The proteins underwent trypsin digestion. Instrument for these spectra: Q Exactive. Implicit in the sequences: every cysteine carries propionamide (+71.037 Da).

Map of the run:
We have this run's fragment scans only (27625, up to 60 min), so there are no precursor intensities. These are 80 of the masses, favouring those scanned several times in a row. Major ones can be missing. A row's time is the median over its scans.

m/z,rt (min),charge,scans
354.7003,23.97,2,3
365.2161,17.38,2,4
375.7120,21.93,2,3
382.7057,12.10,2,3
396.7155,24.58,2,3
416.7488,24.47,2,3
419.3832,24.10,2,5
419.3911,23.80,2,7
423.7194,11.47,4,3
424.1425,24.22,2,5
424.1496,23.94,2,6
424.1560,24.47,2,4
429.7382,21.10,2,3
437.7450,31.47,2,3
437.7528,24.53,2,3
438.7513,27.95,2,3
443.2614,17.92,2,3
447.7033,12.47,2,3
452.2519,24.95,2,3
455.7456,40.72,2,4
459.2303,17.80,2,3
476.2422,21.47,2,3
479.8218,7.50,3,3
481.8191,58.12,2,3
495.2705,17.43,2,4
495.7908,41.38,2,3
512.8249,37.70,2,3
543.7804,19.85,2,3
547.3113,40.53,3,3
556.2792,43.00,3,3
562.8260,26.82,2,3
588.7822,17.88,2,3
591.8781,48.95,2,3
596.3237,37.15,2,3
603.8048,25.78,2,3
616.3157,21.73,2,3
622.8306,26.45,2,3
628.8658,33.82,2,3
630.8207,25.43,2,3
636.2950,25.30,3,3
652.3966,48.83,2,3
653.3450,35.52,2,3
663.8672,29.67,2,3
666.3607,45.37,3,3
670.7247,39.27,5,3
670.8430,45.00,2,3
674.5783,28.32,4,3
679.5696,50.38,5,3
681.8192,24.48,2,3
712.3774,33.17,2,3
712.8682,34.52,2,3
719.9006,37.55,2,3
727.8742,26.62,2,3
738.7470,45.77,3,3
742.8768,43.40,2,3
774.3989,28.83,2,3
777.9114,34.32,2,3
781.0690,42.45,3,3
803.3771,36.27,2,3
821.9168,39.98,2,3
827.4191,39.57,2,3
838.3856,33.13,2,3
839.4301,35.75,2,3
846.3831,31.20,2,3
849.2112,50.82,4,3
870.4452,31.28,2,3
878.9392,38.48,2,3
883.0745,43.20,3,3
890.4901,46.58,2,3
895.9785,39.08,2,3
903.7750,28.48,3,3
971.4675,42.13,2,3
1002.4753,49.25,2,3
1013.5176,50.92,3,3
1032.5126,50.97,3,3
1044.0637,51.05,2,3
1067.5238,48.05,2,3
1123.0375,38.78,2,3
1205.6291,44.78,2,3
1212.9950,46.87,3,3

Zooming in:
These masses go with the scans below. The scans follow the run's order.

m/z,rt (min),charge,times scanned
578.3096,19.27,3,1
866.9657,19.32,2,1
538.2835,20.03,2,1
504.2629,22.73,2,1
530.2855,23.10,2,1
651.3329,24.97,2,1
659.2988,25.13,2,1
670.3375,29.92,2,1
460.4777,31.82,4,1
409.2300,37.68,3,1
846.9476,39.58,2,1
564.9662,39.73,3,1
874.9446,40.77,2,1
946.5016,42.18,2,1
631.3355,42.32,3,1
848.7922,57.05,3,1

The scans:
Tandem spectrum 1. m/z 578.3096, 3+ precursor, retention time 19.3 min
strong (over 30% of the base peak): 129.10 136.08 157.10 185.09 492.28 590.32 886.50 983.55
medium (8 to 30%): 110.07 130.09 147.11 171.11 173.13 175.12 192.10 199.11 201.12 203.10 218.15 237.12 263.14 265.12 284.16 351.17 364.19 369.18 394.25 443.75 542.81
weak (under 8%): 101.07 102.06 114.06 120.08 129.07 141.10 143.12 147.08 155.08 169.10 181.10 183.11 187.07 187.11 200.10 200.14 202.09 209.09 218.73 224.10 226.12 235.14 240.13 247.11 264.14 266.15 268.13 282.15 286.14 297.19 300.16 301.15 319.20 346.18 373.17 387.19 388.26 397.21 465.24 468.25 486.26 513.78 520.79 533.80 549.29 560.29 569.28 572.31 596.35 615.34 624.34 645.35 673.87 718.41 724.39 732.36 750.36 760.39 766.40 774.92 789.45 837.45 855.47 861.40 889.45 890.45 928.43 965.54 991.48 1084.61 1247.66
Top hit: SPTTVYTPPAKPSSTAK
Reliability: 99%
Peak identities:
y1 147.11
y2 218.15
y3 319.20
y6 590.32
y7 718.41
y8 789.45
y9 886.50
y9++ 443.75
y10 983.55
y10++ 492.28
y11 1084.61
y11++ 542.81
y12 1247.66
y12++ 624.34
y13++ 673.87
y14++ 724.39
y15++ 774.92
b2 185.09
b3 286.14
b4 387.19
b5 486.26
b7 750.36
b11++ 572.31
y1-H2O 129.10
y1-NH3 130.09
y2-H2O 200.14
y2-NH3 201.12
y10-H2O 965.54
y11-H2O++ 533.80
y12-H2O++ 615.34
y15-NH3++ 766.40
b3-H2O 268.13
b4-H2O 369.18
b5-H2O 468.25
b7-H2O 732.36
a2 157.10
internal PA-CO 141.10
internal PA 169.10
internal PT-CO 171.11
internal PT-H2O 181.10
internal PT 199.11
internal TT 203.10
internal VY-CO 235.14
internal YT-CO 237.12
internal YT-H2O 247.11
internal VY 263.14
internal YT 265.12
internal PPA 266.15
internal PTT-H2O 282.15
internal PAK 297.19
internal PTT 300.16
internal TVY-H2O 346.18
internal TVY 364.19
internal PSST 373.17
internal PPAK 394.25
internal TTVY 465.24
immonium Y 136.08

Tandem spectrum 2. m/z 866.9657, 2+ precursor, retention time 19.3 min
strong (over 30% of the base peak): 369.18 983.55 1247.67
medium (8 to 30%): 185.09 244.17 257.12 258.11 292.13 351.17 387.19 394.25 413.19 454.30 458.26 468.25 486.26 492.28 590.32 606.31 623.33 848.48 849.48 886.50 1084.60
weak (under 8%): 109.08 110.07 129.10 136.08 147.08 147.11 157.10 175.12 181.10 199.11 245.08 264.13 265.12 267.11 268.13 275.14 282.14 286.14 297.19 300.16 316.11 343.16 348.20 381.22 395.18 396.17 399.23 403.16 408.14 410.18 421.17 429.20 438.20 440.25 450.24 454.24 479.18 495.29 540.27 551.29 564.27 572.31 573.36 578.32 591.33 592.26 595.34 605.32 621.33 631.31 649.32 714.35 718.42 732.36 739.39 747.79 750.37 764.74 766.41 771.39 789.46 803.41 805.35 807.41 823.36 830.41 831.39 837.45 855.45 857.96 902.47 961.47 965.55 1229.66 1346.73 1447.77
Same neutral mass as scan 1, at another charge and at about the same time. Recurring here: scan 1's y6, y7, y8, y9, y10, y10++, y11 and y12.
Top hit: SPTTVYTPPAKPSSTAK
Reliability: 99%
Peak identities:
y1 147.11
y6 590.32
y7 718.42
y8 789.46
y9 886.50
y10 983.55
y10++ 492.28
y11 1084.60
y12 1247.67
y13 1346.73
y14 1447.77
b2 185.09
b3 286.14
b4 387.19
b5 486.26
b6 649.32
b7 750.37
b11++ 572.31
y1-H2O 129.10
y10-H2O 965.55
y12-H2O 1229.66
y15-NH3++ 766.41
b3-H2O 268.13
b4-H2O 369.18
b5-H2O 468.25
b6-H2O 631.31
b7-H2O 732.36
a2 157.10
a5 458.26
a6 621.33
precursor-H2O++ 857.96
internal PT-H2O 181.10
internal PT 199.11
internal YT 265.12
internal PTT-H2O 282.14
internal PAK 297.19
internal PTT 300.16
internal PPAK 394.25
internal PTTV 399.23
immonium Y 136.08

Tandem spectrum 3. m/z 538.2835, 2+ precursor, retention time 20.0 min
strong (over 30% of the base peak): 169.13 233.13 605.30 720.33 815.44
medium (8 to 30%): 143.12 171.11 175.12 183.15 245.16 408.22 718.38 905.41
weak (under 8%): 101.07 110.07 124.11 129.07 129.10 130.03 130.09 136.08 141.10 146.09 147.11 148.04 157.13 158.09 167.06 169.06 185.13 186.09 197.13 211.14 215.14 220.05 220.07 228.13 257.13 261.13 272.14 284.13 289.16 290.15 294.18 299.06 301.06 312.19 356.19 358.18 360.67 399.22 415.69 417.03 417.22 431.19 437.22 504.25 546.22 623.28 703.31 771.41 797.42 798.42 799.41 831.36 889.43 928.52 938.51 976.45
Top hit: M(ox)LPITSQNR
Reliability: 99%
Peak identities:
y1 175.12
y2 289.16
y3 417.22
y4 504.25
y5 605.30
y6 718.38
y7 815.44
y7++ 408.22
y8 928.52
b2 261.13
b3 358.18
y1-NH3 158.09
y2-NH3 272.14
y7-H2O 797.42
y7-NH3 798.42
y7-H2O++ 399.22
b2-CH4SO 197.13
b3-CH4SO 294.18
a2 233.13
internal LP-CO 183.15
internal LP 211.14
internal IT 215.14
internal PIT 312.19
internal TSQN 431.19
immonium Q 101.07
Probably mixed in: VAGQPGEFDR [z=2] - b2 171.11, b3 228.13, y2 290.15, b4 356.19, y3 437.22, y5 623.28, y6 720.33, y8 905.41, y9 976.45

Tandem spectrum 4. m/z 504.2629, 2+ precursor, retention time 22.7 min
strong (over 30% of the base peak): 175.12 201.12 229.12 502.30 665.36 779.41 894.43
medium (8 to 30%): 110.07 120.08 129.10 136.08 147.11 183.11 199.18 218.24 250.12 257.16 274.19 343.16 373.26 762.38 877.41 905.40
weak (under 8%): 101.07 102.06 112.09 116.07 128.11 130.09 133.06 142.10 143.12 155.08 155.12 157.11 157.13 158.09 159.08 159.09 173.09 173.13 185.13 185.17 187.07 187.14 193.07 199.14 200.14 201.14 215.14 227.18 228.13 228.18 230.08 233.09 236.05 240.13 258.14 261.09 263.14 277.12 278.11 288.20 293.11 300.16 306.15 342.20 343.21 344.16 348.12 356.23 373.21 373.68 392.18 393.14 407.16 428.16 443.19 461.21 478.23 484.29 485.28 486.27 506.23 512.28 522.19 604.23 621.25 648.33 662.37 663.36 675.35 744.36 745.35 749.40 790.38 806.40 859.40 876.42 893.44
Top hit: IDNYEVVR
Reliability: 99%
Peak identities:
y1 175.12
y2 274.19
y3 373.26
y4 502.30
y5 665.36
y6 779.41
y7 894.43
b2 229.12
b3 343.16
b4 506.23
y1-H2O 157.11
y1-NH3 158.09
y2-NH3 257.16
y3-NH3 356.23
y4-H2O 484.29
y5-NH3 648.33
y6-NH3 762.38
y7-H2O 876.42
y7-NH3 877.41
a2 201.12
a4 478.23
internal VV 199.14
internal DN 230.08
internal NY-CO 250.12
internal NY 278.11
internal YE 293.11
internal YEV 392.18
internal DNY 393.14
internal NYE 407.16
internal DNYE 522.19
immonium E 102.06
immonium R-NH3 112.09
immonium Y 136.08

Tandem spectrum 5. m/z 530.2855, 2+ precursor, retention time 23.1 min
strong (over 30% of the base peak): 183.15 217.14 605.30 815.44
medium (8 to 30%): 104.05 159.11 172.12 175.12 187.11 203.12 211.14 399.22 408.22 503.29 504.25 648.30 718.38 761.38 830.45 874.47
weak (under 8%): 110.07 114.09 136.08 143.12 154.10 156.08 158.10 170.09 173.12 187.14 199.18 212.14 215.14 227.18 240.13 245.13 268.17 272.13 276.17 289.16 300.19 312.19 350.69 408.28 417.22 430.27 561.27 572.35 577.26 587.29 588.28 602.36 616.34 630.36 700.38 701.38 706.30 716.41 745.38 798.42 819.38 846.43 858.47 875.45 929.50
Against scan 3, the neutral mass is about 16.00 Da lighter. Recurring here: that scan's y1, y2, y3, y4, y5, y6, y7 and y7++. Moved by the same mass: that scan's b2 to 245.13.
Top hit: MLPITSQNR
Reliability: 99%
Peak identities:
y1 175.12
y2 289.16
y3 417.22
y4 504.25
y5 605.30
y6 718.38
y7 815.44
y7++ 408.22
b2 245.13
y2-NH3 272.13
y5-H2O 587.29
y5-NH3 588.28
y6-H2O 700.38
y6-H2O++ 350.69
y7-NH3 798.42
y7-H2O++ 399.22
a2 217.14
internal LP-CO 183.15
internal IT-CO 187.14
internal LP 211.14
internal IT 215.14
internal PIT 312.19
immonium M 104.05

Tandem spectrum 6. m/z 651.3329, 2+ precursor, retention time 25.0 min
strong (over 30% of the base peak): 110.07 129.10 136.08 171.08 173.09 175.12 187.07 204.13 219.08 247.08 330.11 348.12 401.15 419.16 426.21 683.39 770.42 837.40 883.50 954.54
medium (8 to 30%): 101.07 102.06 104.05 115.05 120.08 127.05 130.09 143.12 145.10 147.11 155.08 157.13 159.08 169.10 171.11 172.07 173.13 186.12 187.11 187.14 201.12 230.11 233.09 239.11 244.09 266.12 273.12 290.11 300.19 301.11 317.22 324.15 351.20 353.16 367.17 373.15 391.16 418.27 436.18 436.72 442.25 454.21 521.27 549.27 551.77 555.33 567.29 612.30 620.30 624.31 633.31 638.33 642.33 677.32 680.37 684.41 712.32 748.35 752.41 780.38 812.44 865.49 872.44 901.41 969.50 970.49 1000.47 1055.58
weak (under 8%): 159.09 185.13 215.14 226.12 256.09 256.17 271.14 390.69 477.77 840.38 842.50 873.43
Top hit: DMTALSGAHTIGK
Reliability: 99%
Peak identities:
y1 147.11
y2 204.13
y3 317.22
y4 418.27
y5 555.33
y7 683.39
y8 770.42
y9 883.50
y9++ 442.25
y10 954.54
y10++ 477.77
y11 1055.58
b2 247.08
b3 348.12
b4 419.16
y1-H2O 129.10
y1-NH3 130.09
y2-H2O 186.12
y2-NH3 187.11
y3-NH3 300.19
y8-H2O 752.41
y9-H2O 865.49
b3-H2O 330.11
b4-H2O 401.15
a2 219.08
a4 391.16
precursor-H2O++ 642.33
internal IG-CO 143.12
internal TA-CO 145.10
internal TA-H2O 155.08
internal AL-CO 157.13
internal IG 171.11
internal TA 173.09
internal LS-CO 173.13
internal AL 185.13
internal TI-CO 187.14
internal LS 201.12
internal TI 215.14
internal MT 233.09
internal HT 239.11
internal GAH 266.12
internal SGAH 353.16
immonium M 104.05
immonium H 110.07

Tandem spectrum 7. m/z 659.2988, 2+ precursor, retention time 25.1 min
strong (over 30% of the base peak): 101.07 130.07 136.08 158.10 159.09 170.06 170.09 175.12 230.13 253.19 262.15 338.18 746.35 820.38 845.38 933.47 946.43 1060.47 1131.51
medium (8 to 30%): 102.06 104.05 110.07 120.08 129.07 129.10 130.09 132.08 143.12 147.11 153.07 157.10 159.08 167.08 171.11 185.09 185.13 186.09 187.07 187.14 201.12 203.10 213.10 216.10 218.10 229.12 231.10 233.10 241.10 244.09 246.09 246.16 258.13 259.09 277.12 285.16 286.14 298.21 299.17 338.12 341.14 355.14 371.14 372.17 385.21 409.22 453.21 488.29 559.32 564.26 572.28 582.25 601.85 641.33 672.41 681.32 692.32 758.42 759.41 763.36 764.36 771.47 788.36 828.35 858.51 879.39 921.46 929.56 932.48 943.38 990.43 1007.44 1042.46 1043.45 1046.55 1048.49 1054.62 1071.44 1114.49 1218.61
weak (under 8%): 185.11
Top hit: WANTGESYYAR
Reliability: 99%
Peak identities:
y1 175.12
y2 246.16
y3 409.22
y4 572.28
y6 788.36
y7 845.38
y8 946.43
y9 1060.47
y10 1131.51
b2 258.13
b3 372.17
y7-NH3 828.35
y9-H2O 1042.46
y9-NH3 1043.45
y10-NH3 1114.49
b3-NH3 355.14
a2 230.13
immonium E 102.06
immonium Y 136.08
immonium W 159.09
Probably mixed in: NMQDM(ox)VEDYR [z=2] - b2 246.09, y2 338.18, y3 453.21, y4 582.25, y5 681.32, y7 943.38, y8 1071.44

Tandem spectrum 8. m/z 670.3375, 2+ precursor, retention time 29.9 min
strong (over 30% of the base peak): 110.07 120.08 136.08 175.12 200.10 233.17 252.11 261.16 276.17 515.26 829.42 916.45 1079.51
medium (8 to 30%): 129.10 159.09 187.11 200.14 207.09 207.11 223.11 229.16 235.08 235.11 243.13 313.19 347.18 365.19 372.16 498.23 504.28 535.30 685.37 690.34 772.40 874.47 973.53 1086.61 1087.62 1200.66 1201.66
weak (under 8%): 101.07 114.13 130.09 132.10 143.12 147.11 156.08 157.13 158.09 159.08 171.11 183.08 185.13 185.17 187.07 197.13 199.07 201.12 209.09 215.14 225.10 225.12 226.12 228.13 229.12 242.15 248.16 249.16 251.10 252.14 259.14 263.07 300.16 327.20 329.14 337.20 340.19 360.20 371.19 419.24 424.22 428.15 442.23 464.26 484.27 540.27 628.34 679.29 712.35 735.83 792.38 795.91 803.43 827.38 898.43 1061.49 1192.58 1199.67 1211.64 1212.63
Top hit: FIYSGSGLPQDR
Reliability: 99%
Peak identities:
y1 175.12
y4 515.26
y5 628.34
y6 685.37
y7 772.40
y8 829.42
y9 916.45
y10 1079.51
b2 261.16
b3 424.22
y1-NH3 158.09
y4-NH3 498.23
y9-H2O 898.43
a2 233.17
immonium Q 101.07
immonium F 120.08
immonium Y 136.08

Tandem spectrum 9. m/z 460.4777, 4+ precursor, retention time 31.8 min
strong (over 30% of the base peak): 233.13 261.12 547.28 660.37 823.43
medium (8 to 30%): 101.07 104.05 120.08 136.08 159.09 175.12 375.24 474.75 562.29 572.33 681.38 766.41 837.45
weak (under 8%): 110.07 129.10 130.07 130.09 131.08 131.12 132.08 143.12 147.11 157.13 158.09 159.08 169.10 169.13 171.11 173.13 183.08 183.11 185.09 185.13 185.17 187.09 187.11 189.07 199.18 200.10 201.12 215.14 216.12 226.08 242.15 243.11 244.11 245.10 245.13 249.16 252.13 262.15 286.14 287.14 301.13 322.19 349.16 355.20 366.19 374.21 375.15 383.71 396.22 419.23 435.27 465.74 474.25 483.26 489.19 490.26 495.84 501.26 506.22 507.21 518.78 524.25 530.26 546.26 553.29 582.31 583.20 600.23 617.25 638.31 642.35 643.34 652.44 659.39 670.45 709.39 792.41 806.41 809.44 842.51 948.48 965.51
Top hit: MGWNQVSAQAGHHLFR
Reliability: 99%
Peak identities:
y1 175.12
y2 322.19
y3 435.27
y4 572.33
y5 709.39
y5++ 355.20
y6 766.41
y6++ 383.71
y7 837.45
y7++ 419.23
y8 965.51
y8++ 483.26
y9++ 518.78
y10++ 562.29
b2 189.07
b3 375.15
b4 489.19
b5 617.25
y1-NH3 158.09
y8-NH3 948.48
y8-NH3++ 474.75
y10-H2O++ 553.29
b5-NH3 600.23
internal SAQ 287.14
immonium Q 101.07
immonium M 104.05
immonium H 110.07
immonium F 120.08
immonium W 159.09

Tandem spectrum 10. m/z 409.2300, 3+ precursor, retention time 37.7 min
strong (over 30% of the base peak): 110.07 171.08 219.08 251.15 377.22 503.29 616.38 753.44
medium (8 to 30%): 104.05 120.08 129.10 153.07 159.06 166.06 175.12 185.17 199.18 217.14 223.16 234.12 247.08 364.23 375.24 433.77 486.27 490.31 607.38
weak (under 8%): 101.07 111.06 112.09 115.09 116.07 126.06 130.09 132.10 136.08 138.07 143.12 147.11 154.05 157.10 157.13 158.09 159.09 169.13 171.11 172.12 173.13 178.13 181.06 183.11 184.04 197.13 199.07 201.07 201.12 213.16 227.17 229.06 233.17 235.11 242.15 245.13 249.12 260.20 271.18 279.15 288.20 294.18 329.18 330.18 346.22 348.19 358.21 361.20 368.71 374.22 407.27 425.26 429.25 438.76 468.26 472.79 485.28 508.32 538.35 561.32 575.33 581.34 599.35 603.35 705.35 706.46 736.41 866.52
Top hit: DMLIHIQSLR
Reliability: 99%
Peak identities:
y1 175.12
y2 288.20
y3 375.24
y4 503.29
y5 616.38
y6 753.44
y6++ 377.22
y7 866.52
y7++ 433.77
y8++ 490.31
b2 247.08
y1-NH3 158.09
y2-NH3 271.18
y3-NH3 358.21
y4-H2O 485.28
y4-NH3 486.27
y5-NH3 599.35
y6-NH3 736.41
y6-NH3++ 368.71
b2-H2O 229.06
a2 219.08
internal SL-CO 173.13
internal SL-H2O 183.11
internal LI-CO 199.18
internal SL 201.12
internal ML-CO 217.14
internal IH-CO 223.16
internal LI 227.17
internal IQ 242.15
internal ML 245.13
internal IH 251.15
internal IQS 329.18
internal LIH 364.23
immonium Q 101.07
immonium M 104.05
immonium H 110.07
immonium R-NH3 112.09

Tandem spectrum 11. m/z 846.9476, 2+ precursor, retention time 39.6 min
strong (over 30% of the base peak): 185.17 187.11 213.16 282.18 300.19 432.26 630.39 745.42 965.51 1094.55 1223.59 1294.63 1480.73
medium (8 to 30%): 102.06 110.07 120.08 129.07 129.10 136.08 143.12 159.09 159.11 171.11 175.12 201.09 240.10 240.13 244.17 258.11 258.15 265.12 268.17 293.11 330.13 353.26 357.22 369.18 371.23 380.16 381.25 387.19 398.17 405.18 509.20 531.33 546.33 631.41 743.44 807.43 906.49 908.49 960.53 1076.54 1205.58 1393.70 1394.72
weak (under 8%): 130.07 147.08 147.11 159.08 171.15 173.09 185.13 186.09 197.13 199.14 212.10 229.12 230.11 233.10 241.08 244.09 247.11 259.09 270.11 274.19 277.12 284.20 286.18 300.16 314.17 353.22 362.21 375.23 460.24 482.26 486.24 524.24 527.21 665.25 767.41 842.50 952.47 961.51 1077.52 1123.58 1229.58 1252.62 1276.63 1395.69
Top hit: LVSVAEEGYDVVGTVR
Reliability: 99%
Peak identities:
y1 175.12
y2 274.19
y3 375.23
y4 432.26
y5 531.33
y6 630.39
y7 745.42
y8 908.49
y9 965.51
y10 1094.55
y11 1223.59
y12 1294.63
y13 1393.70
y14 1480.73
b2 213.16
b3 300.19
y10-H2O 1076.54
y10-NH3 1077.52
y11-H2O 1205.58
b3-H2O 282.18
b4-H2O 381.25
a2 185.17
internal VA-CO 143.12
internal GT 159.08
internal VS-CO 159.11
internal VA 171.11
internal VV-CO 171.15
internal AE-CO 173.09
internal VS 187.11
internal VV 199.14
internal AE 201.09
internal SVA-H2O 240.13
internal EE-H2O 241.08
internal SVA 258.15
internal EE 259.09
internal VSV-H2O 268.17
internal VSV 286.18
internal VAE 300.16
internal DVV 314.17
internal AEE 330.13
internal VSVA 357.22
internal SVAE 387.19
immonium E 102.06
immonium Y 136.08

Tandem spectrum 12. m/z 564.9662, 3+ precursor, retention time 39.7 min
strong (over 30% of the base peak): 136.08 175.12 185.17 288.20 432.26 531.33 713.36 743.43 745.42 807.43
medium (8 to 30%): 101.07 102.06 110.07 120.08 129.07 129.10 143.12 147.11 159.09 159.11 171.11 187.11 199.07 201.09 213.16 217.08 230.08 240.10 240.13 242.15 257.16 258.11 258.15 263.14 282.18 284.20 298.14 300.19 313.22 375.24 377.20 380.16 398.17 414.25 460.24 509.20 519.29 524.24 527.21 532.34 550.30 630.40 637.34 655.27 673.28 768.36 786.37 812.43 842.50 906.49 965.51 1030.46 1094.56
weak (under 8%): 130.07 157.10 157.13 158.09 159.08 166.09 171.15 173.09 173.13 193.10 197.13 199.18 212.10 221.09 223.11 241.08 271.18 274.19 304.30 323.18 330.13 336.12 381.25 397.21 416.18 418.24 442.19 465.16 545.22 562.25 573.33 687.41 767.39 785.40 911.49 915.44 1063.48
Same neutral mass as scan 11, at another charge and at about the same time. Recurring here: scan 11's y2, y3, y4, y5, y6, y7, y9 and y10.
Top hit: LVSVAEEGYDVVGTVR
Reliability: 99%
Peak identities:
y1 175.12
y2 274.19
y3 375.24
y4 432.26
y5 531.33
y6 630.40
y7 745.42
y9 965.51
y10 1094.56
b2 213.16
b3 300.19
b8 785.40
b10 1063.48
y1-NH3 158.09
y2-NH3 257.16
y4-H2O 414.25
b3-H2O 282.18
b4-H2O 381.25
b8-H2O 767.39
a2 185.17
internal SVA-H2O 240.13
internal SVA 258.15
internal AEE 330.13
internal GYD 336.12
internal EGYD 465.16
immonium E 102.06
immonium Y 136.08

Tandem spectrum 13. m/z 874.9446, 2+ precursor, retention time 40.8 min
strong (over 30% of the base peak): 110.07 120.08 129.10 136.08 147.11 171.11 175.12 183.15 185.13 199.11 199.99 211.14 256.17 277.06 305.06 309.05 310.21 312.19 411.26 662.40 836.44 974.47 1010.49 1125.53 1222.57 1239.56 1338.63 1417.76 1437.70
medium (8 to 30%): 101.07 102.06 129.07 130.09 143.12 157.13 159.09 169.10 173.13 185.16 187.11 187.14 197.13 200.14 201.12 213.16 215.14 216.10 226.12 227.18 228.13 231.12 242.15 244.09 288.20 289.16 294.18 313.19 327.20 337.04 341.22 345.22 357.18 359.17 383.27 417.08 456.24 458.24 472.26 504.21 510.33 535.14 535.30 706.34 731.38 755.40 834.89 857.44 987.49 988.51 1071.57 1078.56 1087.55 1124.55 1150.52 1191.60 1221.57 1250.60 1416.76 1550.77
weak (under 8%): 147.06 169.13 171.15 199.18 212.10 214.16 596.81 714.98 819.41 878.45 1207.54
Top hit: TPIVVNDCPGFFVNR
Reliability: 99%
Peak identities:
y1 175.12
y2 289.16
y4 535.30
y7 836.44
y9 1125.53
y10 1239.56
y11 1338.63
y12 1437.70
y13 1550.77
b2 199.11
b3 312.19
b4 411.26
b5 510.33
b9 1010.49
y7-NH3 819.41
b3-H2O 294.18
a2 171.11
internal PIV 310.21
internal VVN 313.19
immonium F 120.08

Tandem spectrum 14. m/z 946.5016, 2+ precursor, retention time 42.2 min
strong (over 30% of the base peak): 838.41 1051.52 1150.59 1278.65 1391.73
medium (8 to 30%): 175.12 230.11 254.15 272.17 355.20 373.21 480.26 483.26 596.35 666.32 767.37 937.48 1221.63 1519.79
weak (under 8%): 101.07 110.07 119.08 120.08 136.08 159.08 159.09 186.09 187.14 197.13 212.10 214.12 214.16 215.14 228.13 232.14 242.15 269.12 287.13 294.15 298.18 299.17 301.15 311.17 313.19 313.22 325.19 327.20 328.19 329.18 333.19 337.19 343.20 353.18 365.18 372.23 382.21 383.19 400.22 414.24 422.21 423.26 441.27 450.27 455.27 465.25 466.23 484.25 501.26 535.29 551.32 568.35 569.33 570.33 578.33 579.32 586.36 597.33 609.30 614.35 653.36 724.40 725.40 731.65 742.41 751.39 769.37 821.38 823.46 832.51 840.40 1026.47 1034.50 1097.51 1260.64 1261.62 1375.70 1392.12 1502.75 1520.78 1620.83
Top hit: GTLTQLGAVNVATGEFTGR
Reliability: 99%
Peak identities:
y1 175.12
y2 232.14
y3 333.19
y4 480.26
y5 609.30
y6 666.32
y7 767.37
y8 838.41
y9 937.48
y10 1051.52
y11 1150.59
y12 1221.63
y13 1278.65
y14 1391.73
y15 1519.79
y16 1620.83
b2 159.08
b4 373.21
b5 501.26
b6 614.35
b8 742.41
y8-NH3 821.38
y10-NH3 1034.50
y13-H2O 1260.64
y13-NH3 1261.62
y15-H2O++ 751.39
b3-H2O 254.15
b4-H2O 355.20
b5-H2O 483.26
b6-H2O 596.35
b6-NH3 597.33
b7-H2O 653.36
b8-H2O 724.40
b9-H2O 823.46
a6 586.36
internal TL-CO 187.14
internal TL-H2O 197.13
internal TQ-H2O 212.10
internal VN 214.12
internal QL-CO 214.16
internal TL 215.14
internal GAV 228.13
internal TQ 230.11
internal QL 242.15
internal QLG 299.17
internal VNV 313.19
internal LTQ-H2O 325.19
internal VATG 329.18
internal LTQ 343.20
internal TQLG 400.22
immonium Q 101.07
immonium F 120.08

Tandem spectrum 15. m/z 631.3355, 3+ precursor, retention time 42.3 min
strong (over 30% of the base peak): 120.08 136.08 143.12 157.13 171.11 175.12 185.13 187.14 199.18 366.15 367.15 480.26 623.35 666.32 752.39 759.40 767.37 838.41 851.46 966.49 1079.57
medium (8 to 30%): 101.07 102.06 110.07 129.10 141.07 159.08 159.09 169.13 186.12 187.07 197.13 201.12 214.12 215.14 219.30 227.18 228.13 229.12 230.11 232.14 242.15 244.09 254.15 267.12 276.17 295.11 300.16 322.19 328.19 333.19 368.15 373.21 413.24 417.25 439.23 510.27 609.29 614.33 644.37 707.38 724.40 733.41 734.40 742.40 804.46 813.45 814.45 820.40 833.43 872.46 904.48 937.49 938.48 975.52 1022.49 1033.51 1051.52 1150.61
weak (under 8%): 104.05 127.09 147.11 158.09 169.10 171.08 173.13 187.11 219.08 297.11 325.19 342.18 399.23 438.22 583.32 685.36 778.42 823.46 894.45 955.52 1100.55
Same neutral mass as scan 14, at another charge and at about the same time. Recurring here: that scan's y2, y3, y4, y5, y6, y7, y8 and y10.
Top hit: GTLTQLGAVNVATGEFTGR
Reliability: 99%
Peak identities:
y1 175.12
y2 232.14
y3 333.19
y4 480.26
y5 609.29
y6 666.32
y7 767.37
y8 838.41
y10 1051.52
b2 159.08
b4 373.21
b10 955.52
y1-NH3 158.09
y8-H2O 820.40
y10-H2O 1033.51
b2-H2O 141.07
b3-H2O 254.15
b8-H2O 724.40
b9-H2O 823.46
internal GAV 228.13
internal ATG 230.11
internal LGA 242.15
internal GAVN 342.18
immonium Q 101.07
immonium E 102.06
immonium F 120.08

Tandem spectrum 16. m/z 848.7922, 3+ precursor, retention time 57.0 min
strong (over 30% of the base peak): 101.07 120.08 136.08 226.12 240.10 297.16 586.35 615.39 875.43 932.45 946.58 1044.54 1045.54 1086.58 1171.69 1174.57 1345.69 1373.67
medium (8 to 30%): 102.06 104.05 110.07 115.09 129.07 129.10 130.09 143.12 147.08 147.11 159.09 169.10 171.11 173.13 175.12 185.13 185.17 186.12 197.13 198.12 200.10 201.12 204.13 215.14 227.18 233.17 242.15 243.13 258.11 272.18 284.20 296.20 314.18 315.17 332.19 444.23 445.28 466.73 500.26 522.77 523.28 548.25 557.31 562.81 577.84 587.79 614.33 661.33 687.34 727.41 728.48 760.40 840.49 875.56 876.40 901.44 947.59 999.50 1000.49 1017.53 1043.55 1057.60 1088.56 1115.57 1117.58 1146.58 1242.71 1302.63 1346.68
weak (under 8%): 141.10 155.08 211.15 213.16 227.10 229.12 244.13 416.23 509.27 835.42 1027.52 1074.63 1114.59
Top hit: FREDIVDGLEQAPQAFIGLLQGK
Reliability: 99%
Peak identities:
y1 147.11
y2 204.13
y3 332.19
y4 445.28
y6 615.39
y7 728.48
y9 946.58
y10 1074.63
y11 1171.69
y11++ 586.35
y12 1242.71
b4 548.25
b5 661.33
b6 760.40
b7 875.43
b8 932.45
b8++ 466.73
b9 1045.54
b9++ 523.28
b10 1174.57
b10++ 587.79
b11 1302.63
b12 1373.67
b12++ 687.34
b15++ 835.42
y1-H2O 129.10
y1-NH3 130.09
y2-H2O 186.12
y3-H2O 314.18
y3-NH3 315.17
y10-NH3 1057.60
y11-NH3++ 577.84
b9-H2O 1027.52
a9 1017.53
a10 1146.58
internal AP-CO 141.10
internal GL-CO 143.12
internal AP 169.10
internal GL 171.11
internal IV-CO 185.17
internal PQ-CO 198.12
internal QA 200.10
internal DI-CO 201.12
internal IV 213.16
internal LE-CO 215.14
internal PQ 226.12
internal LL 227.18
internal DI 229.12
internal EQ-H2O 240.10
internal LQ 242.15
internal LE 243.13
internal EQ 258.11
internal IGL 284.20
internal QAP 297.16
internal PQAF 444.23
internal PQAFI 557.31
immonium Q 101.07
immonium E 102.06
immonium F 120.08

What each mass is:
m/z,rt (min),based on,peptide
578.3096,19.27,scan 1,SPTTVYTPPAKPSSTAK
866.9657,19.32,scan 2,SPTTVYTPPAKPSSTAK
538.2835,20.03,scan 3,M(ox)LPITSQNR
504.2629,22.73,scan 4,IDNYEVVR
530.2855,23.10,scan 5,MLPITSQNR
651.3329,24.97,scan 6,DMTALSGAHTIGK
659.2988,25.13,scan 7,WANTGESYYAR
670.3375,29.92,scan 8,FIYSGSGLPQDR
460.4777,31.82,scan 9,MGWNQVSAQAGHHLFR
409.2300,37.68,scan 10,DMLIHIQSLR
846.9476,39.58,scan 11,LVSVAEEGYDVVGTVR
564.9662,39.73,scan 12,LVSVAEEGYDVVGTVR
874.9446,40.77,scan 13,TPIVVNDCPGFFVNR
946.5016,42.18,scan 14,GTLTQLGAVNVATGEFTGR
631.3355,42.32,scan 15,GTLTQLGAVNVATGEFTGR
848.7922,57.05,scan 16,FREDIVDGLEQAPQAFIGLLQGK